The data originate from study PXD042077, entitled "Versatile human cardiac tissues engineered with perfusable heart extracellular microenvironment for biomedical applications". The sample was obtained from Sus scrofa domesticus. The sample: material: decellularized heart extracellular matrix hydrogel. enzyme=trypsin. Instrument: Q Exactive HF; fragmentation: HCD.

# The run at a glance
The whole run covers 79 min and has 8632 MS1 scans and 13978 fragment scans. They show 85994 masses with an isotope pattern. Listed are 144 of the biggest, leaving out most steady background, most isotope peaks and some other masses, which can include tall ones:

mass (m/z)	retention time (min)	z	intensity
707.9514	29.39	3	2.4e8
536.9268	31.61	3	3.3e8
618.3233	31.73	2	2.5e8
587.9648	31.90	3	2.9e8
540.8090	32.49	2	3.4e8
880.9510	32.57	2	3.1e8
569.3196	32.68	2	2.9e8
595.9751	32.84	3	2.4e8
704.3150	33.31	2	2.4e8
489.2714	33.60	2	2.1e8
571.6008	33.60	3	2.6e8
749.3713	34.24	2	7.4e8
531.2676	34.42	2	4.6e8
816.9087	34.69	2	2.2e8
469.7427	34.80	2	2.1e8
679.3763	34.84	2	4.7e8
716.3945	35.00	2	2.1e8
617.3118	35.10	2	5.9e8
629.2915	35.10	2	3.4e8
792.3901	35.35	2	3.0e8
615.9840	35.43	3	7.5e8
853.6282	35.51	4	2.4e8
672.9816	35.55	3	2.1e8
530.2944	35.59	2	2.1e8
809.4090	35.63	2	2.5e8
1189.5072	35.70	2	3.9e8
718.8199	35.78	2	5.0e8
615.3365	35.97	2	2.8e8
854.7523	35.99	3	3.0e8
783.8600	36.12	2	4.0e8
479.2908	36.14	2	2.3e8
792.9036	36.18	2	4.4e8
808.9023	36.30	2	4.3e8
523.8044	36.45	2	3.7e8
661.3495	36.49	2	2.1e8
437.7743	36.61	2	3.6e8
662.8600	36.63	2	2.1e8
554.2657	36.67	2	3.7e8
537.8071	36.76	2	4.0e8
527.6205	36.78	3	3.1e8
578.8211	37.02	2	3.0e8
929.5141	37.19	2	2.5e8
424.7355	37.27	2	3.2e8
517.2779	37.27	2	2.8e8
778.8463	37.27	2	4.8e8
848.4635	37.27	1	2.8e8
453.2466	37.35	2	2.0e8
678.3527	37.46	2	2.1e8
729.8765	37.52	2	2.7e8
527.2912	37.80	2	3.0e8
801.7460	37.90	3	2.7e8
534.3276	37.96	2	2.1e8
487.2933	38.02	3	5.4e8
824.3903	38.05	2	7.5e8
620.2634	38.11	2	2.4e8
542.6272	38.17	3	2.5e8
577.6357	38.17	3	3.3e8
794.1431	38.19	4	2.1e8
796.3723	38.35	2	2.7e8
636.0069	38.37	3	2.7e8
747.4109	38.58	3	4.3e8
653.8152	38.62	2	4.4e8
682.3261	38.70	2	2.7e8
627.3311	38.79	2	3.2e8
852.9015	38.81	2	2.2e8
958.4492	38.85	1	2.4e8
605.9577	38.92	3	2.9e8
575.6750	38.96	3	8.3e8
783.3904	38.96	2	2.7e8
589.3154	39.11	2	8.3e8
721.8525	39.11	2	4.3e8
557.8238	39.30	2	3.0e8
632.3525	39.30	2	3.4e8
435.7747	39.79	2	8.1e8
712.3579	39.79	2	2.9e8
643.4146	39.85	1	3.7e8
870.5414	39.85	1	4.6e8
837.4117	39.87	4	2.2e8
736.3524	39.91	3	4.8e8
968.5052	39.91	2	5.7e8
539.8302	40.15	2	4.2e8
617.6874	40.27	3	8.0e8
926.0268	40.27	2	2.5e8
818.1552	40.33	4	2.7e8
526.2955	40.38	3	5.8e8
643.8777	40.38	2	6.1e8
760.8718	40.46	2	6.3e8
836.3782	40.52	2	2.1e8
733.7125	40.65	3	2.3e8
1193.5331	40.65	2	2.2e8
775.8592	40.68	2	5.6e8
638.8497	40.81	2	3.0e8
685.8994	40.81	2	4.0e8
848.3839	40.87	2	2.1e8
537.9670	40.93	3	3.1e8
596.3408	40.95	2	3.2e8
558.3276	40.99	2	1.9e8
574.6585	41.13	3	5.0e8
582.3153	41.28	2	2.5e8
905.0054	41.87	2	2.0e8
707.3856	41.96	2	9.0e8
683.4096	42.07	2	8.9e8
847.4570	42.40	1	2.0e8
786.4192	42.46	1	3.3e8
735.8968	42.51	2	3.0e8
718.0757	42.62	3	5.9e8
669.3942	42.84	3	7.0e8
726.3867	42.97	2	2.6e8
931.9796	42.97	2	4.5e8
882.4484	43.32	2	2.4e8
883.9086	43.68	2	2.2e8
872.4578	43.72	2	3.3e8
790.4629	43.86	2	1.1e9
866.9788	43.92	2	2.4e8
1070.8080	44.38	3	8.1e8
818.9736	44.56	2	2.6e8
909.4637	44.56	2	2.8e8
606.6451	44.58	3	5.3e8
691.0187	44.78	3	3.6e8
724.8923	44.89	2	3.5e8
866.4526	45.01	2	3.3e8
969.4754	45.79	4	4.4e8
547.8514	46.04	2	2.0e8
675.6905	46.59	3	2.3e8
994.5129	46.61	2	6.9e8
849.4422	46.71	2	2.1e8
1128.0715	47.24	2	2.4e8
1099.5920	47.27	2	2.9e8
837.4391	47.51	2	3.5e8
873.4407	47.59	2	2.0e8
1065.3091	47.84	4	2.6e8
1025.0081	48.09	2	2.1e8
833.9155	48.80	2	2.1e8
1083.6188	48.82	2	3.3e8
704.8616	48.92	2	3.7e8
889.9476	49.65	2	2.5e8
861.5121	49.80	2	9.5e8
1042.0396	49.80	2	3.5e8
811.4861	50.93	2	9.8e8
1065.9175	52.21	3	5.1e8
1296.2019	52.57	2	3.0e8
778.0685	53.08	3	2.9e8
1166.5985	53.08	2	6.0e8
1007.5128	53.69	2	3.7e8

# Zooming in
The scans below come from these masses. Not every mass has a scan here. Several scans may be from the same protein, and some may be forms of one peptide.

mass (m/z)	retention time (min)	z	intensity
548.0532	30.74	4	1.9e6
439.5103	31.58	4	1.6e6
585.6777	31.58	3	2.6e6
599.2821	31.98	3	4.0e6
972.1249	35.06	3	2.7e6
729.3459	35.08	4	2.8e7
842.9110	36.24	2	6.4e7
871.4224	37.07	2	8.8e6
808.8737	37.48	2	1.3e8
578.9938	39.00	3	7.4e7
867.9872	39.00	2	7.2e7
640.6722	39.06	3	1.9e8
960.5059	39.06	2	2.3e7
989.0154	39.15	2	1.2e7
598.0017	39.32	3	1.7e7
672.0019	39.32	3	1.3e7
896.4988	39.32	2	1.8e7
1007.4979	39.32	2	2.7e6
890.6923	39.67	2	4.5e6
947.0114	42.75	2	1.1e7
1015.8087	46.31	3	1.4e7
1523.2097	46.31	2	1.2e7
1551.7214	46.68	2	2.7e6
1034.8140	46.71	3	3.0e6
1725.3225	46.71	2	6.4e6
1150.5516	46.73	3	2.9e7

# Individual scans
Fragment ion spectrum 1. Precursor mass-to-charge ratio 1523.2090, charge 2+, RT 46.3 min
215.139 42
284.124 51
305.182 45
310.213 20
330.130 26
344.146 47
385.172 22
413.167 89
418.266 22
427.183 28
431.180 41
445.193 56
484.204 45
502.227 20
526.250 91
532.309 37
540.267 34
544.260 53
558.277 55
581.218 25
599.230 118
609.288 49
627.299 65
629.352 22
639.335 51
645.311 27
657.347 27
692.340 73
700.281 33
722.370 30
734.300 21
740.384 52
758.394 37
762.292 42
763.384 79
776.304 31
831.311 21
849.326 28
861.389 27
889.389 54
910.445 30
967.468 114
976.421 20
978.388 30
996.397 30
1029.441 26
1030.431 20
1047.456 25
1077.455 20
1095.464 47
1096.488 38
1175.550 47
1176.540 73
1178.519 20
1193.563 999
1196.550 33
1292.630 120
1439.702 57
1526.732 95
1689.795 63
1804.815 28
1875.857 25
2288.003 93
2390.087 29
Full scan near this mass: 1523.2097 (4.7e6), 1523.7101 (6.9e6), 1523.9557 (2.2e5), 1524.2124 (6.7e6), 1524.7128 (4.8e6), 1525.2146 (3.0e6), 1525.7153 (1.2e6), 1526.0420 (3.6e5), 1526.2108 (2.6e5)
Peptide: LTIDDVTPADEADYSFVPEGFAC[Carbamidomethyl]NLSAK [0.99]
Protein: Myosin-binding protein C, cardiac-type (A0A8D0VYE9)
Interpreted peaks:
m/z 215.139: b2
m/z 284.124: int. PAD
m/z 305.182: y3
m/z 310.213: b3-H2O
m/z 330.130: int. DDV
m/z 344.146: int. IDD
m/z 385.172: int. TPAD
m/z 413.167: int. PADE
m/z 418.266: y4
m/z 431.180: int. DDVT
m/z 445.193: int. TIDD
m/z 484.204: int. PADEA
m/z 502.227: int. PEGFA
m/z 532.309: y5
m/z 540.267: b5-H2O
m/z 558.277: b5
m/z 599.230: int. PADEAD
m/z 629.352: a6
m/z 639.335: b6-H2O
m/z 657.347: b6
m/z 692.340: y6
m/z 740.384: b7-H2O
m/z 758.394: b7
m/z 763.384: y7
m/z 910.445: y8
m/z 967.468: y9
m/z 1175.550: y11-H2O
m/z 1176.540: y11-NH3
m/z 1193.563: y11
m/z 1292.630: y12
m/z 1439.702: y13
m/z 1526.732: y14
m/z 1689.795: y15
m/z 1804.815: y16
m/z 1875.857: y17
m/z 2288.003: y21

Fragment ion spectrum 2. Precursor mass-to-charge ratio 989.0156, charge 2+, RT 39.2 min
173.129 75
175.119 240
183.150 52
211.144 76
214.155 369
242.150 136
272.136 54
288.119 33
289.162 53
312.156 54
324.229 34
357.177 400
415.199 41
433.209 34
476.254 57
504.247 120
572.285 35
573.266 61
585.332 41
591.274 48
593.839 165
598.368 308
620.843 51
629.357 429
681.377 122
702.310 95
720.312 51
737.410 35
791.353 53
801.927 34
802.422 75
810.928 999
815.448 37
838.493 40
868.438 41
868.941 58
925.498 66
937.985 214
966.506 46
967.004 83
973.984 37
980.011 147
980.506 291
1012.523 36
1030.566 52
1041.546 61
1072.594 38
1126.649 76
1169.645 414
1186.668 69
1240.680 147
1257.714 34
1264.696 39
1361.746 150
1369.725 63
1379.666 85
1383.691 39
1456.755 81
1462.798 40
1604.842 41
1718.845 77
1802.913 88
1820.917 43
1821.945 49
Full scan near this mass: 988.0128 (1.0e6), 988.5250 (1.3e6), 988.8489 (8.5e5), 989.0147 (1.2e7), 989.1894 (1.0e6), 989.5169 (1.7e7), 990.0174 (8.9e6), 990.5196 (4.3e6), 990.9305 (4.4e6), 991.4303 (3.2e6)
Peptide: [Carbamidomethyl]-ALDFSEAPSFTRPLVNR [0.70]; else other [0.30]
Protein: Myosin-binding protein C, cardiac-type (A0A8D0VYE9), if the peptide is right
Interpreted peaks:
m/z 175.119: y1
m/z 183.150: int. PL-CO
m/z 211.144: int. PL
m/z 214.155: a2
m/z 242.150: b2
m/z 272.136: y2-NH3
m/z 288.119: int. SEA
m/z 289.162: y2
m/z 357.177: b3
m/z 433.209: int. PSFT
m/z 476.254: a4
m/z 504.247: b4
m/z 573.266: b5-H2O
m/z 585.332: y10-NH3 2+
m/z 591.274: b5
m/z 593.839: y10 2+
m/z 598.368: y5
m/z 620.843: y11-NH3 2+
m/z 629.357: y11 2+
m/z 702.310: b6-H2O
m/z 791.353: b7
m/z 801.927: y14-H2O 2+
m/z 802.422: y14-NH3 2+
m/z 810.928: y14 2+
m/z 838.493: y7-NH3
m/z 868.438: y15 2+
m/z 868.941: y15 2+ isotope
m/z 980.011: precursor-H2O 2+
m/z 980.506: precursor-NH3 2+
m/z 1072.594: y9-NH3
m/z 1169.645: y10-NH3
m/z 1186.668: y10
m/z 1240.680: y11-NH3
m/z 1257.714: y11
m/z 1369.725: y12-NH3
m/z 1379.666: b12
m/z 1456.755: y13-NH3
m/z 1718.845: y15-NH3
m/z 1802.913: b16

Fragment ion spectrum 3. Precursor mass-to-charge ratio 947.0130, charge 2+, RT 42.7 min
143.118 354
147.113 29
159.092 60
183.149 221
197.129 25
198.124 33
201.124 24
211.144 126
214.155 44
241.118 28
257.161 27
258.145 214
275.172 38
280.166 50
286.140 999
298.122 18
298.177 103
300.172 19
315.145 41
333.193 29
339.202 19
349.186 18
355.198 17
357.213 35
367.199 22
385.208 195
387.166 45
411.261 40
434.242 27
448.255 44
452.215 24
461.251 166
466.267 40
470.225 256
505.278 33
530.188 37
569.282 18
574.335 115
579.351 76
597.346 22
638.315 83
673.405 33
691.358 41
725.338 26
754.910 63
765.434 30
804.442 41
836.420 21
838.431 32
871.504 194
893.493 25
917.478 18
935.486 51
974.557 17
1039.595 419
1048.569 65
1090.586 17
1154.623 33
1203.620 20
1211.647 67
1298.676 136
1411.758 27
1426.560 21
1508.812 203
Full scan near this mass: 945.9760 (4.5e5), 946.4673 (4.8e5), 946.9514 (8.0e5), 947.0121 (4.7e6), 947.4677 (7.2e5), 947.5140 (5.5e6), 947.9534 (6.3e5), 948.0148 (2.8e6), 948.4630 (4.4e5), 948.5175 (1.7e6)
Peptide: [Carbamidomethyl]-LDVPISGDPAPTVIWQK [0.65]; else LD[Carbamidomethyl]VPISGDPAPTVIWQK [0.05]; else other [0.30]
Protein: Myosin-binding protein C, cardiac-type (A0A8D0VYE9), if the peptide is right
Interpreted peaks (best match):
m/z 143.118: a1
m/z 147.113: y1
m/z 159.092: W immonium
m/z 183.149: int. PI-CO
m/z 197.129: int. VP
m/z 201.124: int. IS
m/z 211.144: int. PI
m/z 257.161: y2-H2O
m/z 258.145: a2
m/z 275.172: y2
m/z 280.166: int. PIS-H2O
m/z 286.140: b2
m/z 298.177: int. PIS
m/z 300.172: int. IW
m/z 315.145: int. WQ
m/z 355.198: int. PISG
m/z 357.213: a3
m/z 367.199: b3-H2O
m/z 385.208: b3
m/z 411.261: int. PTVI
m/z 461.251: y3
m/z 466.267: int. PAPTV
m/z 470.225: int. PISGD
m/z 574.335: y4
m/z 579.351: int. PAPTVI
m/z 673.405: y5
m/z 754.910: y14 2+
m/z 804.442: y15 2+
m/z 836.420: b8-H2O
m/z 871.504: y7
m/z 1039.595: y9
m/z 1154.623: y10
m/z 1211.647: y11
m/z 1298.676: y12
m/z 1411.758: y13
m/z 1508.812: y14

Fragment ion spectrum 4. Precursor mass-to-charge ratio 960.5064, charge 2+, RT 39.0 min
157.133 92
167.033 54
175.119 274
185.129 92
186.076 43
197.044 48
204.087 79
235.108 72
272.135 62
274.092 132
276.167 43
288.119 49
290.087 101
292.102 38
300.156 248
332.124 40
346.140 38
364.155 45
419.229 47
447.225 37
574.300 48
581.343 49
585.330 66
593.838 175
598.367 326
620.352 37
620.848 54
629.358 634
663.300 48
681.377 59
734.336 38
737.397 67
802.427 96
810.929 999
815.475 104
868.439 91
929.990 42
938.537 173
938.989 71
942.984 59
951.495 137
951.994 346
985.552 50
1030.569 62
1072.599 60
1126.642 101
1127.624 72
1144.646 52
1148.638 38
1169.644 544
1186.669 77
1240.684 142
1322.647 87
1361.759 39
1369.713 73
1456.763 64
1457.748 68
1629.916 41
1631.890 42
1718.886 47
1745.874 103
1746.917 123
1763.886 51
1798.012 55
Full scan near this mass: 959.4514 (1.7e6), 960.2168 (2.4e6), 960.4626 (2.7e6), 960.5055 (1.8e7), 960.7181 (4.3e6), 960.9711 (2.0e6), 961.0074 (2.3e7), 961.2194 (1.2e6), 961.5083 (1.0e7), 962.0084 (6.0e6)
Peptide: ALDFSEAPSFTRPLVNR [0.90]
Protein: Myosin-binding protein C, cardiac-type (A0A8D0VYE9)
Interpreted peaks:
m/z 157.133: a2
m/z 175.119: y1
m/z 185.129: b2
m/z 235.108: int. FS
m/z 272.135: y2-NH3
m/z 288.119: int. SEA
m/z 300.156: b3
m/z 419.229: a4
m/z 447.225: b4
m/z 581.343: y5-NH3
m/z 585.330: y10-NH3 2+
m/z 593.838: y10 2+
m/z 598.367: y5
m/z 620.352: y11-H2O 2+
m/z 620.848: y11-NH3 2+
m/z 629.358: y11 2+
m/z 663.300: b6
m/z 734.336: b7
m/z 737.397: y13 2+
m/z 810.929: y14 2+
m/z 868.439: y15 2+
m/z 951.495: precursor-H2O 2+
m/z 951.994: precursor-NH3 2+
m/z 985.552: y8-NH3
m/z 1072.599: y9-NH3
m/z 1169.644: y10-NH3
m/z 1186.669: y10
m/z 1240.684: y11-NH3
m/z 1322.647: b12
m/z 1369.713: y12-NH3
m/z 1456.763: y13-NH3
m/z 1745.874: b16

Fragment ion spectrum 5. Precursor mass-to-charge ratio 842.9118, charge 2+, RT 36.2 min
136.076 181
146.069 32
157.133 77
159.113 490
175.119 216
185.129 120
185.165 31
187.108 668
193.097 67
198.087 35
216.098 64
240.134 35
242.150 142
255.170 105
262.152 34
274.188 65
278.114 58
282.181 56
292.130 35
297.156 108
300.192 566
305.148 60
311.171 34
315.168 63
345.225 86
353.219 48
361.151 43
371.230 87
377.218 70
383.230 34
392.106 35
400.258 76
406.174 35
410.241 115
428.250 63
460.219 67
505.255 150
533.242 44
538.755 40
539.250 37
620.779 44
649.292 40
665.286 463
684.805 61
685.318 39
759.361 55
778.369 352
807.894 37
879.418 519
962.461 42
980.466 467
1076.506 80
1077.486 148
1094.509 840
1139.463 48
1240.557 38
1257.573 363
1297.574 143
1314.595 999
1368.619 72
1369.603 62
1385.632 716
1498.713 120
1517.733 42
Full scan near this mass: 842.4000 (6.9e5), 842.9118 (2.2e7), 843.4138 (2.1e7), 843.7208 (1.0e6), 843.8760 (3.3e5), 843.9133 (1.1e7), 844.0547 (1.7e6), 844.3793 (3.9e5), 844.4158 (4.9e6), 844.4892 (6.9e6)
Peptide: SVIAGYNTTLC[Carbamidomethyl]C[Carbamidomethyl]AVR [0.99]
Protein: Myosin-binding protein C, cardiac-type (A0A8D0VYE9)
Interpreted peaks:
m/z 136.076: Y immonium
m/z 157.133: int. IA-CO
m/z 159.113: a2
m/z 175.119: y1
m/z 185.129: int. IA
m/z 187.108: b2
m/z 198.087: int. NT-H2O
m/z 216.098: int. NT
m/z 242.150: int. IAG
m/z 274.188: y2
m/z 278.114: int. YN
m/z 282.181: b3-H2O
m/z 292.130: int. AGY
m/z 300.192: b3
m/z 345.225: y3
m/z 353.219: b4-H2O
m/z 371.230: b4
m/z 392.106: int. C[Carbamidomethyl]C[Carbamidomethyl]A
m/z 400.258: a5
m/z 406.174: int. AGYN
m/z 410.241: b5-H2O
m/z 428.250: b5
m/z 505.255: y4
m/z 538.755: y9-H2O 2+
m/z 539.250: y9-NH3 2+
m/z 620.779: y10-NH3 2+
m/z 649.292: y11-NH3 2+
m/z 665.286: y5
m/z 684.805: y12-NH3 2+
m/z 778.369: y6
m/z 879.418: y7
m/z 962.461: y8-H2O
m/z 980.466: y8
m/z 1076.506: y9-H2O
m/z 1077.486: y9-NH3
m/z 1094.509: y9
m/z 1257.573: y10
m/z 1297.574: y11-NH3
m/z 1314.595: y11
m/z 1385.632: y12
m/z 1498.713: y13

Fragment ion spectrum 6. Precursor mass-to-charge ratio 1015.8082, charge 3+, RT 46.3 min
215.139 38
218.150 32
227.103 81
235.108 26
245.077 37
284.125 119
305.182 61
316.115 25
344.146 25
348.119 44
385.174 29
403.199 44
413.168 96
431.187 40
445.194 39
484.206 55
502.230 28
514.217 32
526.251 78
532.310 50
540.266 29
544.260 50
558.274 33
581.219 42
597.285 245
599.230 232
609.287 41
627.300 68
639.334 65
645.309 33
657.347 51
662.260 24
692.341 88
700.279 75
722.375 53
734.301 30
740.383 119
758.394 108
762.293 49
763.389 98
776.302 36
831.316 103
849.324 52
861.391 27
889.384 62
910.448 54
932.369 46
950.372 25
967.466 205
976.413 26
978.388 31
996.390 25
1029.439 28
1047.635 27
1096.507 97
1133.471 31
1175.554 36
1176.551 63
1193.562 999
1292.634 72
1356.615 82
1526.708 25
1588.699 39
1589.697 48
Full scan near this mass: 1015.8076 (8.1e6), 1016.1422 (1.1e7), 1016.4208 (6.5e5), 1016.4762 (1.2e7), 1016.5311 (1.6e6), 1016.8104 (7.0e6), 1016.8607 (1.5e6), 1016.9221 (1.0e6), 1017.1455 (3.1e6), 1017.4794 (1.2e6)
The same neutral mass as scan 1, at another charge and at about the same time. Shared peaks include that scan's b7, y3, y5, y6, y8, y9, y11 and y12.
Peptide: LTIDDVTPADEADYSFVPEGFAC[Carbamidomethyl]NLSAK [0.99]
Protein: Myosin-binding protein C, cardiac-type (A0A8D0VYE9)
Interpreted peaks:
m/z 215.139: b2
m/z 218.150: y2
m/z 227.103: int. PE
m/z 235.108: int. SF
m/z 245.077: int. DE
m/z 284.125: int. PAD
m/z 305.182: y3
m/z 316.115: int. ADE
m/z 344.146: int. IDD
m/z 385.174: int. TPAD
m/z 413.168: int. PADE
m/z 445.194: int. TIDD
m/z 484.206: int. PADEA
m/z 502.230: int. PEGFA
m/z 532.310: y5
m/z 540.266: b5-H2O
m/z 558.274: b5
m/z 597.285: y11 2+
m/z 599.230: int. PADEAD
m/z 639.334: b6-H2O
m/z 657.347: b6
m/z 662.260: int. PEGFAC[Carbamidomethyl]
m/z 692.341: y6
m/z 740.383: b7-H2O
m/z 758.394: b7
m/z 910.448: y8
m/z 967.466: y9
m/z 1096.507: y10
m/z 1175.554: y11-H2O
m/z 1193.562: y11
m/z 1292.634: y12
m/z 1356.615: b13
m/z 1588.699: b15-H2O
m/z 1589.697: b15-H2O isotope

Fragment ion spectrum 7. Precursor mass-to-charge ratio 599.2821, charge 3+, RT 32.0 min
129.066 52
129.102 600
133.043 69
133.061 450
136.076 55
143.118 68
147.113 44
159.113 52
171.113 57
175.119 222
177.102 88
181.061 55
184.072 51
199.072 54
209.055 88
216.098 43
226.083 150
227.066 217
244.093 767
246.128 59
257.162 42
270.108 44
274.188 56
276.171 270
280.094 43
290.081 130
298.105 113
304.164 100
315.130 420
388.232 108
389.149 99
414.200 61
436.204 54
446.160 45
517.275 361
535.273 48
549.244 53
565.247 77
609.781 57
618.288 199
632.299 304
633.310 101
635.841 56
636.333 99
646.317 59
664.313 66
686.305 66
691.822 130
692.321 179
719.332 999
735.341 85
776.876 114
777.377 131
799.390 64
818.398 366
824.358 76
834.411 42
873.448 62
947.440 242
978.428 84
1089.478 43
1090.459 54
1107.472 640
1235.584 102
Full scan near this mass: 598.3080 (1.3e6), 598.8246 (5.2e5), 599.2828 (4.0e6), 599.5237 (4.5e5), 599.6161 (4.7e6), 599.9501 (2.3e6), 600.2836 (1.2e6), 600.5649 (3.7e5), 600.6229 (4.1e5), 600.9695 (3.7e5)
Peptide: DQAVFKC[Carbamidomethyl]EVSDENVR [0.99]
Protein: Myosin-binding protein C, cardiac-type (A0A8D0VYE9)
Interpreted peaks:
m/z 133.043: C(cam) immonium
m/z 143.118: int. AV-CO
m/z 171.113: int. AV
m/z 175.119: y1
m/z 216.098: a2
m/z 226.083: b2-H2O
m/z 227.066: b2-NH3
m/z 244.093: b2
m/z 257.162: y2-NH3
m/z 274.188: y2
m/z 276.171: int. FK
m/z 290.081: int. C[Carbamidomethyl]E
m/z 298.105: b3-NH3
m/z 315.130: b3
m/z 388.232: y3
m/z 389.149: int. C[Carbamidomethyl]EV
m/z 414.200: b4
m/z 436.204: int. FKC[Carbamidomethyl]
m/z 517.275: y4
m/z 535.273: int. VFKC[Carbamidomethyl]
m/z 565.247: int. FKC[Carbamidomethyl]E
m/z 609.781: y10-NH3 2+
m/z 618.288: y10 2+
m/z 632.299: y5
m/z 691.822: y11 2+
m/z 692.321: y11 2+ isotope
m/z 719.332: y6
m/z 776.876: y13 2+
m/z 777.377: y13 2+ isotope
m/z 818.398: y7
m/z 947.440: y8
m/z 978.428: b8
m/z 1090.459: y9-NH3
m/z 1107.472: y9
m/z 1235.584: y10

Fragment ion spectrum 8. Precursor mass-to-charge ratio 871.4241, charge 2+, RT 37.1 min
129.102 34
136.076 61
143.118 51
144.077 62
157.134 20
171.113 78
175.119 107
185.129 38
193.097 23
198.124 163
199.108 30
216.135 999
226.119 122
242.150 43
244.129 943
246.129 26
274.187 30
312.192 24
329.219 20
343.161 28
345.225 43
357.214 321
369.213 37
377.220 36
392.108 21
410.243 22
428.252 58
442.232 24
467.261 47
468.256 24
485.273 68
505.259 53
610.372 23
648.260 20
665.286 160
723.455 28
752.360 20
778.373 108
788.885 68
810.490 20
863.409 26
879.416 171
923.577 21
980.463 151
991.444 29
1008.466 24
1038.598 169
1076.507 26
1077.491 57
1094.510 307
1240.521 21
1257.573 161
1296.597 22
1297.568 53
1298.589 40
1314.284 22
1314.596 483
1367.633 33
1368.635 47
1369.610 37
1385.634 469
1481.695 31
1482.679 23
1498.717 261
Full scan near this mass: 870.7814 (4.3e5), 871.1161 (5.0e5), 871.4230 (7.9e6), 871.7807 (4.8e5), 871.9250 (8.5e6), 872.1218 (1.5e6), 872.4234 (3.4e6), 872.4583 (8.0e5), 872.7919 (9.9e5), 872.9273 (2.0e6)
Compared with scan 5, this peptide measures about 57.02 Da heavier. Recurring here: scan 5's y6, y7, y8, y9, y10, y11, y12 and y13. Shifted by that mass: that scan's b2 to 244.129, b3 to 357.214, b4 to 428.252, b5 to 485.273.
Peptide: [Carbamidomethyl]-SVIAGYNTTLC[Carbamidomethyl]C[Carbamidomethyl]AVR [0.65]; else other [0.35]
Protein: Myosin-binding protein C, cardiac-type (A0A8D0VYE9), if the peptide is right
Interpreted peaks:
m/z 136.076: Y immonium
m/z 143.118: int. AV-CO
m/z 157.134: int. IA-CO
m/z 171.113: int. AV
m/z 175.119: y1
m/z 185.129: int. IA
m/z 216.135: a2
m/z 226.119: b2-H2O
m/z 242.150: int. IAG
m/z 244.129: b2
m/z 274.187: y2
m/z 329.219: a3
m/z 345.225: y3
m/z 357.214: b3
m/z 392.108: int. C[Carbamidomethyl]C[Carbamidomethyl]A
m/z 410.243: b4-H2O
m/z 428.252: b4
m/z 467.261: b5-H2O
m/z 485.273: b5
m/z 505.259: y4
m/z 648.260: y5-NH3
m/z 665.286: y5
m/z 778.373: y6
m/z 879.416: y7
m/z 980.463: y8
m/z 1076.507: y9-H2O
m/z 1077.491: y9-NH3
m/z 1094.510: y9
m/z 1257.573: y10
m/z 1297.568: y11-NH3
m/z 1314.596: y11
m/z 1367.633: y12-H2O
m/z 1368.635: y12-H2O isotope
m/z 1385.634: y12
m/z 1481.695: y13-NH3
m/z 1498.717: y13

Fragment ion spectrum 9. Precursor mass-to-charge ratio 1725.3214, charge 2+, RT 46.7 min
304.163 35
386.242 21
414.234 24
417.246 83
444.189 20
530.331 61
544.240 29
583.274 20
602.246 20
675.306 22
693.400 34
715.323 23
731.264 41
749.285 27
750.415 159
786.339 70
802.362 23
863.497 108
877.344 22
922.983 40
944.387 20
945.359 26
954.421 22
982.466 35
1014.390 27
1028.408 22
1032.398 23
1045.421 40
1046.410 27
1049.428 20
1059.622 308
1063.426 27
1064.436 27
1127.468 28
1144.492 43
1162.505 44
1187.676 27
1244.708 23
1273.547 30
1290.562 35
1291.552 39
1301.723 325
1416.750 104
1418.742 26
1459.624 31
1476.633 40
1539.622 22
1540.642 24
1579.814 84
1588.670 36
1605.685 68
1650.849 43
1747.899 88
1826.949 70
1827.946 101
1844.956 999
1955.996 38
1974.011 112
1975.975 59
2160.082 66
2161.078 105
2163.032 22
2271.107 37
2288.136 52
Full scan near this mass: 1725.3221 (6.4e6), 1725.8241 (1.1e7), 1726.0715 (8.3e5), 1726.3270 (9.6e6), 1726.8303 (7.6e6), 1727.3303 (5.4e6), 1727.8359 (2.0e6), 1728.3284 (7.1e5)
Peptide: ISNVGEDSC[Carbamidomethyl]TVQWEPPAYDGGQPVLGYILER [0.99]
Protein: Myosin-binding protein C, cardiac-type (A0A8D0VYE9)
Interpreted peaks:
m/z 304.163: y2
m/z 386.242: a4
m/z 414.234: b4
m/z 417.246: y3
m/z 444.189: int. QWE
m/z 530.331: y4
m/z 544.240: int. PPAYD
m/z 583.274: b6-NH3
m/z 693.400: y5
m/z 715.323: b7
m/z 750.415: y6
m/z 802.362: b8
m/z 863.497: y7
m/z 922.983: y17 2+
m/z 944.387: b9-H2O
m/z 945.359: b9-NH3
m/z 1045.421: b10-H2O
m/z 1046.410: b10-NH3
m/z 1059.622: y9
m/z 1063.426: b10
m/z 1064.436: b10 isotope
m/z 1144.492: b11-H2O
m/z 1162.505: b11
m/z 1187.676: y10
m/z 1244.708: y11
m/z 1273.547: b12-NH3
m/z 1290.562: b12
m/z 1301.723: y12
m/z 1416.750: y13
m/z 1459.624: b13-NH3
m/z 1476.633: b13
m/z 1579.814: y14
m/z 1588.670: b14-NH3
m/z 1605.685: b14
m/z 1650.849: y15
m/z 1747.899: y16
m/z 1826.949: y17-H2O
m/z 1827.946: y17-NH3
m/z 1844.956: y17
m/z 1955.996: y18-H2O
m/z 1974.011: y18
m/z 2160.082: y19
m/z 2161.078: y19 isotope
m/z 2271.107: y20-NH3
m/z 2288.136: y20

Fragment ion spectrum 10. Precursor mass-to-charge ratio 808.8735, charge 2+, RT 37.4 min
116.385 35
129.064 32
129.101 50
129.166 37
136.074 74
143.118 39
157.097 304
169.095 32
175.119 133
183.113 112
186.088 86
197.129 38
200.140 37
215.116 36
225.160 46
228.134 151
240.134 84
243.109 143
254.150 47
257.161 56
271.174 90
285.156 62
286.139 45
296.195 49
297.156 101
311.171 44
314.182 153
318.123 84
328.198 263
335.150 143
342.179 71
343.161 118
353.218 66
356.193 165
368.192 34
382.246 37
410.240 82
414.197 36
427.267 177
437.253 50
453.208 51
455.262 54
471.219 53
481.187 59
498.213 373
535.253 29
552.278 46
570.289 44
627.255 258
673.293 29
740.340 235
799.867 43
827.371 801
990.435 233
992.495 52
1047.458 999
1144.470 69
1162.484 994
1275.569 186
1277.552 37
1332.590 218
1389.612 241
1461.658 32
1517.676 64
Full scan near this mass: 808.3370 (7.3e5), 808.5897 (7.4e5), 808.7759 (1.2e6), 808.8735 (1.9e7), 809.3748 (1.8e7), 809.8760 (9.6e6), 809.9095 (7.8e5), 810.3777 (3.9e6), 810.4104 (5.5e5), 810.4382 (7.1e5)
Peptide: VGAGGLDGYSLEYC[Carbamidomethyl]R [0.99]
Protein: Myosin-binding protein C, cardiac-type (A0A8D0VYE9)
Interpreted peaks:
m/z 129.064: int. GA
m/z 129.101: a2
m/z 136.074: Y immonium
m/z 157.097: b2
m/z 175.119: y1
m/z 186.088: int. GAG
m/z 200.140: a3
m/z 228.134: b3
m/z 243.109: int. GAGG
m/z 257.161: a4
m/z 285.156: b4
m/z 286.139: int. GLD
m/z 314.182: a5
m/z 318.123: y2-NH3
m/z 335.150: y2
m/z 342.179: b5
m/z 343.161: int. GGLD
m/z 427.267: a6
m/z 437.253: b6-H2O
m/z 455.262: b6
m/z 481.187: y3-NH3
m/z 498.213: y3
m/z 552.278: b7-H2O
m/z 570.289: b7
m/z 627.255: y4
m/z 740.340: y5
m/z 799.867: precursor-H2O 2+
m/z 827.371: y6
m/z 990.435: y7
m/z 1047.458: y8
m/z 1144.470: y9-H2O
m/z 1162.484: y9
m/z 1275.569: y10
m/z 1332.590: y11
m/z 1389.612: y12
m/z 1517.676: y14

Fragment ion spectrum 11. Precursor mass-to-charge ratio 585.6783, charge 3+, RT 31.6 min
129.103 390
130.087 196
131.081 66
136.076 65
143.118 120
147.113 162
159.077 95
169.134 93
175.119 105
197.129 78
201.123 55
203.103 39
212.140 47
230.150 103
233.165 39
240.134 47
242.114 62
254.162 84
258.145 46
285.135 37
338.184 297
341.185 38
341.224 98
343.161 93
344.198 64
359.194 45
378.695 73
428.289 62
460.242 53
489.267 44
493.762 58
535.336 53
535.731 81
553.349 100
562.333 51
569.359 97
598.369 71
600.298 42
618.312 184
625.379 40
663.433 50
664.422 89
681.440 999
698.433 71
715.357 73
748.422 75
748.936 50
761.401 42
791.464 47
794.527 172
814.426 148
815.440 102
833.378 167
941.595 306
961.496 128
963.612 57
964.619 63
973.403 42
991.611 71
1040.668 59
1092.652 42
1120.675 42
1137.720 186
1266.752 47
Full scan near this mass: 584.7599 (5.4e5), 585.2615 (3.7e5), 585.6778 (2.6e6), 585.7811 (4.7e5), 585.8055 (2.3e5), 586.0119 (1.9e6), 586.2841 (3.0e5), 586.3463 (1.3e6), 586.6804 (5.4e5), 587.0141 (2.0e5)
Peptide: ASTTKEPVFIPRPAIK [0.99]
Protein: Myosin-binding protein C, cardiac-type (A0A8D0VYE9)
Interpreted peaks:
m/z 129.103: y1-H2O
m/z 130.087: y1-NH3
m/z 131.081: a2
m/z 147.113: y1
m/z 159.077: b2
m/z 169.134: int. PV-CO
m/z 197.129: int. PV
m/z 203.103: int. TT
m/z 212.140: int. TK-H2O
m/z 230.150: int. TK
m/z 240.134: int. KE-H2O
m/z 242.114: b3-H2O
m/z 254.162: int. PR
m/z 258.145: int. KE
m/z 341.185: int. TKE-H2O
m/z 341.224: y6 2+
m/z 343.161: b4-H2O
m/z 344.198: int. PVF
m/z 359.194: int. TKE
m/z 428.289: y4
m/z 460.242: int. TTKE
m/z 489.267: b5
m/z 535.336: int. PRPAI
m/z 569.359: y10 2+
m/z 600.298: b6-H2O
m/z 618.312: b6
m/z 625.379: y11-NH3 2+
m/z 664.422: y6-NH3
m/z 681.440: y6
m/z 715.357: b7
m/z 748.422: b14 2+
m/z 794.527: y7
m/z 814.426: b8
m/z 941.595: y8
m/z 961.496: b9
m/z 1040.668: y9
m/z 1120.675: y10-NH3
m/z 1137.720: y10
m/z 1266.752: y11

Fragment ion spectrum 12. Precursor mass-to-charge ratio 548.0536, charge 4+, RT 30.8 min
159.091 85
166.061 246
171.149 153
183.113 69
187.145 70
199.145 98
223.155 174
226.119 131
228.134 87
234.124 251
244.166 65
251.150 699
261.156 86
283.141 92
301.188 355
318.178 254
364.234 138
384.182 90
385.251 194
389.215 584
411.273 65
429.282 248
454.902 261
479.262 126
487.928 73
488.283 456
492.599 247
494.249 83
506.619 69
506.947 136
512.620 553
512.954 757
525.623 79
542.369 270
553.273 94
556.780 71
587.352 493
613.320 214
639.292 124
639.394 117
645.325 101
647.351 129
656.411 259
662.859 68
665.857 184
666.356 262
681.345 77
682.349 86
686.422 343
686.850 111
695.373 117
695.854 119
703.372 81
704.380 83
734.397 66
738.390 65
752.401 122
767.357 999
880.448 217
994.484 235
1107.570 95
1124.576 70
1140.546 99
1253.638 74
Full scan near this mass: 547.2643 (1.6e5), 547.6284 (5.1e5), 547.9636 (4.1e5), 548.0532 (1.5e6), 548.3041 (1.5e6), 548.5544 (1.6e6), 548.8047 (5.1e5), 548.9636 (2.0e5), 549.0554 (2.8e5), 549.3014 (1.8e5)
Peptide: IHLDC[Carbamidomethyl]PGRKPDTIVVVAGNK [0.99]
Protein: Myosin-binding protein C, cardiac-type (A0A8D0VYE9)
Interpreted peaks:
m/z 223.155: a2
m/z 228.134: int. VAG
m/z 251.150: b2
m/z 261.156: y2
m/z 318.178: y3
m/z 364.234: b3
m/z 389.215: y4
m/z 479.262: b4
m/z 488.283: y5
m/z 587.352: y6
m/z 639.292: b5
m/z 645.325: b11 2+
m/z 686.422: y7
m/z 686.850: b12-H2O 2+
m/z 695.854: b12 2+

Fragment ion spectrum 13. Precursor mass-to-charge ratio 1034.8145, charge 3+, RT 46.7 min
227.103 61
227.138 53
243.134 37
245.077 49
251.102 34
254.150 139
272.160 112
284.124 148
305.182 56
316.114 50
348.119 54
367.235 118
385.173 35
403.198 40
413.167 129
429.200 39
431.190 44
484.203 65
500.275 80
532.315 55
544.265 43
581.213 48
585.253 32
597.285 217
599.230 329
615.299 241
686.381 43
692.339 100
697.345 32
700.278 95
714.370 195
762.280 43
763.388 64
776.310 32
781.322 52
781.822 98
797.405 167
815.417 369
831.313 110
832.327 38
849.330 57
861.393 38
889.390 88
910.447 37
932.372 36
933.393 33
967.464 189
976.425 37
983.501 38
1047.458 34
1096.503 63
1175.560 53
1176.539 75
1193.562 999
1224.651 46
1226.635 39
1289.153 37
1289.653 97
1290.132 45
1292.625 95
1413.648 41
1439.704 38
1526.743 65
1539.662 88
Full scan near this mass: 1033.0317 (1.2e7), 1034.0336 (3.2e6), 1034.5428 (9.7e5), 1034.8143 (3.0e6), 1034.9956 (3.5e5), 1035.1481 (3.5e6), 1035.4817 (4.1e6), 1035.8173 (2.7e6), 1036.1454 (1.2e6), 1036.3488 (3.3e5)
Relative to scan 1, this peptide measures about 57.02 Da heavier. Shared peaks include scan 1's y6, y7, y8, y9, y11, y12, y13 and y14. Shifted by that mass: that scan's b2 to 272.160, b5 to 615.299, b6 to 714.370, b7 to 815.417.
Peptide: [Carbamidomethyl]-LTIDDVTPADEADYSFVPEGFAC[Carbamidomethyl]NLSAK [0.75]; else other [0.25]
Protein: Myosin-binding protein C, cardiac-type (A0A8D0VYE9), if the peptide is right
Interpreted peaks:
m/z 227.103: int. PE
m/z 245.077: int. DE
m/z 251.102: int. YS
m/z 254.150: b2-H2O
m/z 272.160: b2
m/z 284.124: int. PAD
m/z 305.182: y3
m/z 316.114: int. ADE
m/z 367.235: b3-H2O
m/z 385.173: int. TPAD
m/z 413.167: int. PADE
m/z 431.190: int. PEGF
m/z 484.203: int. PADEA
m/z 500.275: b4
m/z 532.315: y5
m/z 597.285: y11 2+
m/z 599.230: int. PADEAD
m/z 615.299: b5
m/z 692.339: y6
m/z 714.370: b6
m/z 763.388: y7
m/z 797.405: b7-H2O
m/z 815.417: b7
m/z 910.447: y8
m/z 967.464: y9
m/z 983.501: b9
m/z 1096.503: y10
m/z 1175.560: y11-H2O
m/z 1176.539: y11-NH3
m/z 1193.562: y11
m/z 1292.625: y12
m/z 1413.648: b13
m/z 1439.704: y13
m/z 1526.743: y14

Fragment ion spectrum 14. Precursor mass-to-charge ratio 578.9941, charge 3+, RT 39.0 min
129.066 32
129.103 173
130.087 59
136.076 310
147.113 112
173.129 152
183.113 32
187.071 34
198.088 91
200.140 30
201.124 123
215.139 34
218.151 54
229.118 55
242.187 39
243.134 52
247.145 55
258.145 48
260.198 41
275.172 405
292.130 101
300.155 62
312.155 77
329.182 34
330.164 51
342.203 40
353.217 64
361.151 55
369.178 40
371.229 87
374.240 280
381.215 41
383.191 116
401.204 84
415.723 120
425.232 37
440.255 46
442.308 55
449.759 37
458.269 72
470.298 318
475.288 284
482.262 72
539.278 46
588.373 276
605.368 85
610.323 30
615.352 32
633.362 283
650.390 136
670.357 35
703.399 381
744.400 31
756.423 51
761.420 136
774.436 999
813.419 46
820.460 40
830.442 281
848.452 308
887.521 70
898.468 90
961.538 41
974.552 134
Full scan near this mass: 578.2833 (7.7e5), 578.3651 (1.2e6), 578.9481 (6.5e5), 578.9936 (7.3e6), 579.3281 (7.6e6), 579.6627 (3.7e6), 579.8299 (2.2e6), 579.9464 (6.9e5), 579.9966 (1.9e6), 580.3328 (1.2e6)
Peptide: KLEVYQSIADLTVGAK [0.99]
Protein: Myosin-binding protein C, cardiac-type (A0A8D0VYE9)
Interpreted peaks:
m/z 129.066: int. GA
m/z 129.103: y1-H2O
m/z 130.087: y1-NH3
m/z 136.076: Y immonium
m/z 147.113: y1
m/z 187.071: int. AD
m/z 200.140: y2-H2O
m/z 201.124: y2-NH3
m/z 215.139: int. LT
m/z 218.151: y2
m/z 229.118: int. EV
m/z 242.187: b2
m/z 243.134: int. LE
m/z 258.145: y3-NH3
m/z 275.172: y3
m/z 292.130: int. YQ
m/z 300.155: int. IAD
m/z 312.155: int. DLT-H2O
m/z 329.182: int. QSI
m/z 330.164: int. DLT
m/z 342.203: int. LEV
m/z 353.217: b3-H2O
m/z 371.229: b3
m/z 374.240: y4
m/z 381.215: b6 2+
m/z 401.204: int. ADLT
m/z 415.723: b7-H2O 2+
m/z 470.298: b4
m/z 475.288: y5
m/z 588.373: y6
m/z 605.368: a5
m/z 615.352: b5-H2O
m/z 633.362: b5
m/z 703.399: y7
m/z 744.400: b6-NH3
m/z 756.423: y8-H2O
m/z 761.420: b6
m/z 774.436: y8
m/z 820.460: a7
m/z 830.442: b7-H2O
m/z 848.452: b7
m/z 887.521: y9
m/z 961.538: b8
m/z 974.552: y10

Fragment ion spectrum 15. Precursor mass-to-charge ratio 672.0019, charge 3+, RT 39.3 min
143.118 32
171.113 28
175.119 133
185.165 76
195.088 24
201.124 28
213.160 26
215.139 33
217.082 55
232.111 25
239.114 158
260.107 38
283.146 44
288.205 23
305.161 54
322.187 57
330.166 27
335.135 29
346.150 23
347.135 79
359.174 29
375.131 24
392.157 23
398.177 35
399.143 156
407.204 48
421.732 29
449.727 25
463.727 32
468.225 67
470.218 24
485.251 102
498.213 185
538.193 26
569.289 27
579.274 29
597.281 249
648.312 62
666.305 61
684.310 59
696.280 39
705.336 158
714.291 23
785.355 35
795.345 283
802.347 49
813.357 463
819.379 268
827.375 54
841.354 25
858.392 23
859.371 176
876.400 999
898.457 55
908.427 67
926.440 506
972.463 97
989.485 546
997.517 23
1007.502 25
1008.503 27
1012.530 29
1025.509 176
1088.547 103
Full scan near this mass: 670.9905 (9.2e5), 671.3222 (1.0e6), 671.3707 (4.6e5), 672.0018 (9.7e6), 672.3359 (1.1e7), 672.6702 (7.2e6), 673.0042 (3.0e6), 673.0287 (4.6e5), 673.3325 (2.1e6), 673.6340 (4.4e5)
Peptide: THC[Carbamidomethyl]VVSELVIGNGYYFR [0.99]
Protein: Myosin-binding protein C, cardiac-type (A0A8D0VYE9)
Interpreted peaks:
m/z 143.118: int. IG-CO
m/z 171.113: int. IG
m/z 175.119: y1
m/z 185.165: int. LV-CO
m/z 213.160: int. LV
m/z 217.082: int. SE
m/z 232.111: int. C[Carbamidomethyl]V-CO
m/z 239.114: b2
m/z 260.107: int. C[Carbamidomethyl]V
m/z 305.161: y2-NH3
m/z 322.187: y2
m/z 330.166: int. SEL
m/z 335.135: int. NGY
m/z 359.174: int. C[Carbamidomethyl]VV
m/z 392.157: int. GNGY
m/z 398.177: b7-H2O 2+
m/z 399.143: b3
m/z 463.727: b8 2+
m/z 468.225: y3-NH3
m/z 470.218: a4
m/z 485.251: y3
m/z 498.213: b4
m/z 569.289: a5
m/z 579.274: b5-H2O
m/z 597.281: b5
m/z 648.312: y4
m/z 666.305: b6-H2O
m/z 684.310: b6
m/z 705.336: y5
m/z 795.345: b7-H2O
m/z 802.347: y6-NH3
m/z 813.357: b7
m/z 819.379: y6
m/z 859.371: y7-NH3
m/z 876.400: y7
m/z 908.427: b8-H2O
m/z 926.440: b8
m/z 972.463: y8-NH3
m/z 989.485: y8
m/z 997.517: a9
m/z 1007.502: b9-H2O
m/z 1008.503: b9-H2O isotope
m/z 1025.509: b9
m/z 1088.547: y9

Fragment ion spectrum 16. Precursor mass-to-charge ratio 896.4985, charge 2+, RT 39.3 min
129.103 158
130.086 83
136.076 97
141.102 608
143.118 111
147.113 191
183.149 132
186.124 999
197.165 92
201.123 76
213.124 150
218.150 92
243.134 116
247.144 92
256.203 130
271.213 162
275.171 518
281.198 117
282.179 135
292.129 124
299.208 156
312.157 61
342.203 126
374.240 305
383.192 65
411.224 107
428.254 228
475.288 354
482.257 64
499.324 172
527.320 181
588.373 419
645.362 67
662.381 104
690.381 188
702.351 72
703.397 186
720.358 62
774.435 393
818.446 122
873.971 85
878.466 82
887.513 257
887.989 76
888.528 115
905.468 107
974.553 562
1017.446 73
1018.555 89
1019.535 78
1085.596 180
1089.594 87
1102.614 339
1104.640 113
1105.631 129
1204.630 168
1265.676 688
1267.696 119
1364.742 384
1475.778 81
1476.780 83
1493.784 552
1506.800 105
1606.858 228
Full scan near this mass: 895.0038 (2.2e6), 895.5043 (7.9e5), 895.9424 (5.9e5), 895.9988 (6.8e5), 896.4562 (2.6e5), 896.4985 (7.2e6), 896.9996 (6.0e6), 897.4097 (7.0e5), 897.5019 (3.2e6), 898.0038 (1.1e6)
Relative to scan 14, this peptide measures about 57.02 Da heavier. The peaks in common include scan 14's y3, y4, y5, y6, y7, y8, y9 and y10. Moved by the same mass: that scan's b2 to 299.208, b3 to 428.254, b4 to 527.320, b5 to 690.381, b6 to 818.446.
Peptide: [Carbamidomethyl]-KLEVYQSIADLTVGAK [0.90]
Protein: Myosin-binding protein C, cardiac-type (A0A8D0VYE9)
Interpreted peaks:
m/z 129.103: y1-H2O
m/z 130.086: y1-NH3
m/z 136.076: Y immonium
m/z 147.113: y1
m/z 186.124: b1
m/z 201.123: y2-NH3
m/z 218.150: y2
m/z 243.134: int. LE
m/z 271.213: a2
m/z 275.171: y3
m/z 281.198: b2-H2O
m/z 282.179: b2-NH3
m/z 292.129: int. YQ
m/z 299.208: b2
m/z 342.203: int. LEV
m/z 374.240: y4
m/z 411.224: b3-NH3
m/z 428.254: b3
m/z 475.288: y5
m/z 499.324: a4
m/z 527.320: b4
m/z 588.373: y6
m/z 690.381: b5
m/z 703.397: y7
m/z 774.435: y8
m/z 818.446: b6
m/z 887.513: y9
m/z 887.989: precursor-NH3 2+
m/z 905.468: b7
m/z 974.553: y10
m/z 1018.555: b8
m/z 1089.594: b9
m/z 1102.614: y11
m/z 1204.630: b10
m/z 1265.676: y12
m/z 1364.742: y13
m/z 1475.778: y14-H2O
m/z 1476.780: y14-H2O isotope
m/z 1493.784: y14
m/z 1606.858: y15

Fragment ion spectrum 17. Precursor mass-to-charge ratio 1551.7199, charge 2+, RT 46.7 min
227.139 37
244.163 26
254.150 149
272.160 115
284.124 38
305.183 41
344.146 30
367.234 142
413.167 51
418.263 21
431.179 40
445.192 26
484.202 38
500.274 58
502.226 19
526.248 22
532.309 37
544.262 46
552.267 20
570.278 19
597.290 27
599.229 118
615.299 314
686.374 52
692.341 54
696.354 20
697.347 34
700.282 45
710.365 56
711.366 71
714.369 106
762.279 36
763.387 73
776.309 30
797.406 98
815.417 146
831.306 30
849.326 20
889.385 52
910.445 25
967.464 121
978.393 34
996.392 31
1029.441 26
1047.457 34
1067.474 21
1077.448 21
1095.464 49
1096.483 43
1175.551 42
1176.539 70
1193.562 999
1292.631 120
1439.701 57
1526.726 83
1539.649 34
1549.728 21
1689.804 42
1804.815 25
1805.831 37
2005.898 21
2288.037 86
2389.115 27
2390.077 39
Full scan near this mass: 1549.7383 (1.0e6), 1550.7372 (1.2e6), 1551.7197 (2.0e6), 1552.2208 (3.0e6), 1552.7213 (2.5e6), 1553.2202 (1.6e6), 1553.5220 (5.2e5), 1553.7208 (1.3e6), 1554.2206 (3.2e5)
Against scan 1, this peptide measures about 57.02 Da heavier. The peaks in common include that scan's y9, y11, y12, y13, y14, y15, y16 and y21. Moved by the same mass: that scan's b2 to 272.160, b5 to 615.299, b6 to 714.369, b7 to 815.417.
Peptide: [Carbamidomethyl]-LTIDDVTPADEADYSFVPEGFAC[Carbamidomethyl]NLSAK [0.70]; else other [0.30]
Protein: Myosin-binding protein C, cardiac-type (A0A8D0VYE9), if the peptide is right
Interpreted peaks:
m/z 244.163: a2
m/z 254.150: b2-H2O
m/z 272.160: b2
m/z 284.124: int. PAD
m/z 305.183: y3
m/z 344.146: int. IDD
m/z 367.234: b3-H2O
m/z 413.167: int. PADE
m/z 418.263: y4
m/z 431.179: int. DDVT
m/z 445.192: int. TIDD
m/z 484.202: int. PADEA
m/z 500.274: b4
m/z 532.309: y5
m/z 597.290: b5-H2O
m/z 599.229: int. PADEAD
m/z 615.299: b5
m/z 686.374: a6
m/z 692.341: y6
m/z 696.354: b6-H2O
m/z 714.369: b6
m/z 763.387: y7
m/z 797.406: b7-H2O
m/z 815.417: b7
m/z 910.445: y8
m/z 967.464: y9
m/z 1175.551: y11-H2O
m/z 1176.539: y11-NH3
m/z 1193.562: y11
m/z 1292.631: y12
m/z 1439.701: y13
m/z 1526.726: y14
m/z 1689.804: y15
m/z 1804.815: y16
m/z 1805.831: y16 isotope
m/z 2288.037: y21

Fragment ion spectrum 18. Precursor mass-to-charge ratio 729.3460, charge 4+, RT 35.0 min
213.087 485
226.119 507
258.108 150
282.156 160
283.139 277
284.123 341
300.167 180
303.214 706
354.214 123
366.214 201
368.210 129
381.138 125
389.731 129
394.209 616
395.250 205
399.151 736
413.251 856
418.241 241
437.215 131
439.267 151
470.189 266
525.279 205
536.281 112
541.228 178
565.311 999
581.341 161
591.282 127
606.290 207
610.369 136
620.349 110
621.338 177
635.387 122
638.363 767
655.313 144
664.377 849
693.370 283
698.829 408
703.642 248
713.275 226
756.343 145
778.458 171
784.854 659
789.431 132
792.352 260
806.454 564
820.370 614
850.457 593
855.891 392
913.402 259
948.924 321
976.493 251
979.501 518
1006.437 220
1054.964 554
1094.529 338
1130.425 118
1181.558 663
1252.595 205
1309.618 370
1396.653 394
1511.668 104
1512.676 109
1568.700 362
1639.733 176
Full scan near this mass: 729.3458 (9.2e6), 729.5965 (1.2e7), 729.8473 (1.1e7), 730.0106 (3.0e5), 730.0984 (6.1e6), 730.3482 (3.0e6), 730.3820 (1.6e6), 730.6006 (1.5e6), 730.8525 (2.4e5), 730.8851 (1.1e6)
Peptide: GNKIPAGPAPDADAAGDSGASDEWVFDRK [0.99]
Protein: Myosin-binding protein C, cardiac-type (A0A8D0VYE9)
Interpreted peaks:
m/z 213.087: int. PD
m/z 226.119: int. PAG
m/z 258.108: int. ADA
m/z 282.156: b3-H2O
m/z 283.139: b3-NH3
m/z 284.123: int. APD
m/z 300.167: b3
m/z 303.214: y2
m/z 368.210: b8 2+
m/z 394.209: int. PAGPA
m/z 399.151: int. PDAD
m/z 413.251: b4
m/z 418.241: y3
m/z 437.215: y11 3+
m/z 470.189: int. PDADA
m/z 536.281: b12-H2O 2+
m/z 541.228: int. PDADAA
m/z 565.311: y4
m/z 581.341: b6
m/z 591.282: y9 2+
m/z 610.369: a7
m/z 620.349: b7-H2O
m/z 621.338: b7-NH3
m/z 638.363: b7
m/z 655.313: y11 2+
m/z 664.377: y5
m/z 698.829: y12 2+
m/z 703.642: y20 3+
m/z 756.343: y13 2+
m/z 778.458: a9
m/z 784.854: y14 2+
m/z 789.431: b9-NH3
m/z 806.454: b9
m/z 820.370: y15 2+
m/z 850.457: y6
m/z 855.891: y16 2+
m/z 913.402: y17 2+
m/z 948.924: y18 2+
m/z 979.501: y7
m/z 1006.437: y19 2+
m/z 1054.964: y20 2+
m/z 1094.529: y8
m/z 1181.558: y9
m/z 1252.595: y10
m/z 1309.618: y11
m/z 1396.653: y12
m/z 1511.668: y13
m/z 1512.676: y13 isotope
m/z 1568.700: y14
m/z 1639.733: y15

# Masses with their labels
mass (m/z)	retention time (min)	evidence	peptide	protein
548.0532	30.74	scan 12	IHLDC[Carbamidomethyl]PGRKPDTIVVVAGNK	Myosin-binding protein C, cardiac-type (A0A8D0VYE9)
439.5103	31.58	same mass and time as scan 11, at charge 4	ASTTKEPVFIPRPAIK	Myosin-binding protein C, cardiac-type (A0A8D0VYE9)
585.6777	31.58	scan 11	ASTTKEPVFIPRPAIK	Myosin-binding protein C, cardiac-type (A0A8D0VYE9)
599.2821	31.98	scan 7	DQAVFKC[Carbamidomethyl]EVSDENVR	Myosin-binding protein C, cardiac-type (A0A8D0VYE9)
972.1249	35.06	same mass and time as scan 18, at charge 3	GNKIPAGPAPDADAAGDSGASDEWVFDRK	Myosin-binding protein C, cardiac-type (A0A8D0VYE9)
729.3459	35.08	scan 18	GNKIPAGPAPDADAAGDSGASDEWVFDRK	Myosin-binding protein C, cardiac-type (A0A8D0VYE9)
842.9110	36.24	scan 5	SVIAGYNTTLC[Carbamidomethyl]C[Carbamidomethyl]AVR	Myosin-binding protein C, cardiac-type (A0A8D0VYE9)
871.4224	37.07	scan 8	[Carbamidomethyl]-SVIAGYNTTLC[Carbamidomethyl]C[Carbamidomethyl]AVR (uncertain)	Myosin-binding protein C, cardiac-type (A0A8D0VYE9), if the peptide is right
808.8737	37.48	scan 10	VGAGGLDGYSLEYC[Carbamidomethyl]R	Myosin-binding protein C, cardiac-type (A0A8D0VYE9)
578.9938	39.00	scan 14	KLEVYQSIADLTVGAK	Myosin-binding protein C, cardiac-type (A0A8D0VYE9)
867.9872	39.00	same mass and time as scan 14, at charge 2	KLEVYQSIADLTVGAK	Myosin-binding protein C, cardiac-type (A0A8D0VYE9)
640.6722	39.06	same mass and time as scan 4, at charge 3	ALDFSEAPSFTRPLVNR	Myosin-binding protein C, cardiac-type (A0A8D0VYE9)
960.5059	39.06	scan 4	ALDFSEAPSFTRPLVNR	Myosin-binding protein C, cardiac-type (A0A8D0VYE9)
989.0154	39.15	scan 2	[Carbamidomethyl]-ALDFSEAPSFTRPLVNR (uncertain)	Myosin-binding protein C, cardiac-type (A0A8D0VYE9), if the peptide is right
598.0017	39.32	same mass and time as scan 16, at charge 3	[Carbamidomethyl]-KLEVYQSIADLTVGAK	Myosin-binding protein C, cardiac-type (A0A8D0VYE9)
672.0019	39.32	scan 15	THC[Carbamidomethyl]VVSELVIGNGYYFR	Myosin-binding protein C, cardiac-type (A0A8D0VYE9)
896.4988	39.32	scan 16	[Carbamidomethyl]-KLEVYQSIADLTVGAK	Myosin-binding protein C, cardiac-type (A0A8D0VYE9)
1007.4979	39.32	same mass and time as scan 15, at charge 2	THC[Carbamidomethyl]VVSELVIGNGYYFR	Myosin-binding protein C, cardiac-type (A0A8D0VYE9)
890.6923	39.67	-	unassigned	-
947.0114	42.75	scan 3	[Carbamidomethyl]-LDVPISGDPAPTVIWQK (uncertain)	Myosin-binding protein C, cardiac-type (A0A8D0VYE9), if the peptide is right
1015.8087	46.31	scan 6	LTIDDVTPADEADYSFVPEGFAC[Carbamidomethyl]NLSAK	Myosin-binding protein C, cardiac-type (A0A8D0VYE9)
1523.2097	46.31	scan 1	LTIDDVTPADEADYSFVPEGFAC[Carbamidomethyl]NLSAK	Myosin-binding protein C, cardiac-type (A0A8D0VYE9)
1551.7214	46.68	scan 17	[Carbamidomethyl]-LTIDDVTPADEADYSFVPEGFAC[Carbamidomethyl]NLSAK (uncertain)	Myosin-binding protein C, cardiac-type (A0A8D0VYE9), if the peptide is right
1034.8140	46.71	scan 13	[Carbamidomethyl]-LTIDDVTPADEADYSFVPEGFAC[Carbamidomethyl]NLSAK (uncertain)	Myosin-binding protein C, cardiac-type (A0A8D0VYE9), if the peptide is right
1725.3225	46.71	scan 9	ISNVGEDSC[Carbamidomethyl]TVQWEPPAYDGGQPVLGYILER	Myosin-binding protein C, cardiac-type (A0A8D0VYE9)
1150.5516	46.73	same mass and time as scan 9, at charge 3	ISNVGEDSC[Carbamidomethyl]TVQWEPPAYDGGQPVLGYILER	Myosin-binding protein C, cardiac-type (A0A8D0VYE9)

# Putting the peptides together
- Scans 1, 4, 5, 6, 7, 9, 10, 11, 12, 14, 15, 16 and 18: 11 peptides of Myosin-binding protein C, cardiac-type (A0A8D0VYE9). These scans cover residues 696-726, 753-780, 827-846, 870-898, 962-992, 1078-1092, 1304-1320, 1333-1348 and 1356-1387 of its 1457 residues. Scans 2, 3, 8, 13 and 17 may belong here too.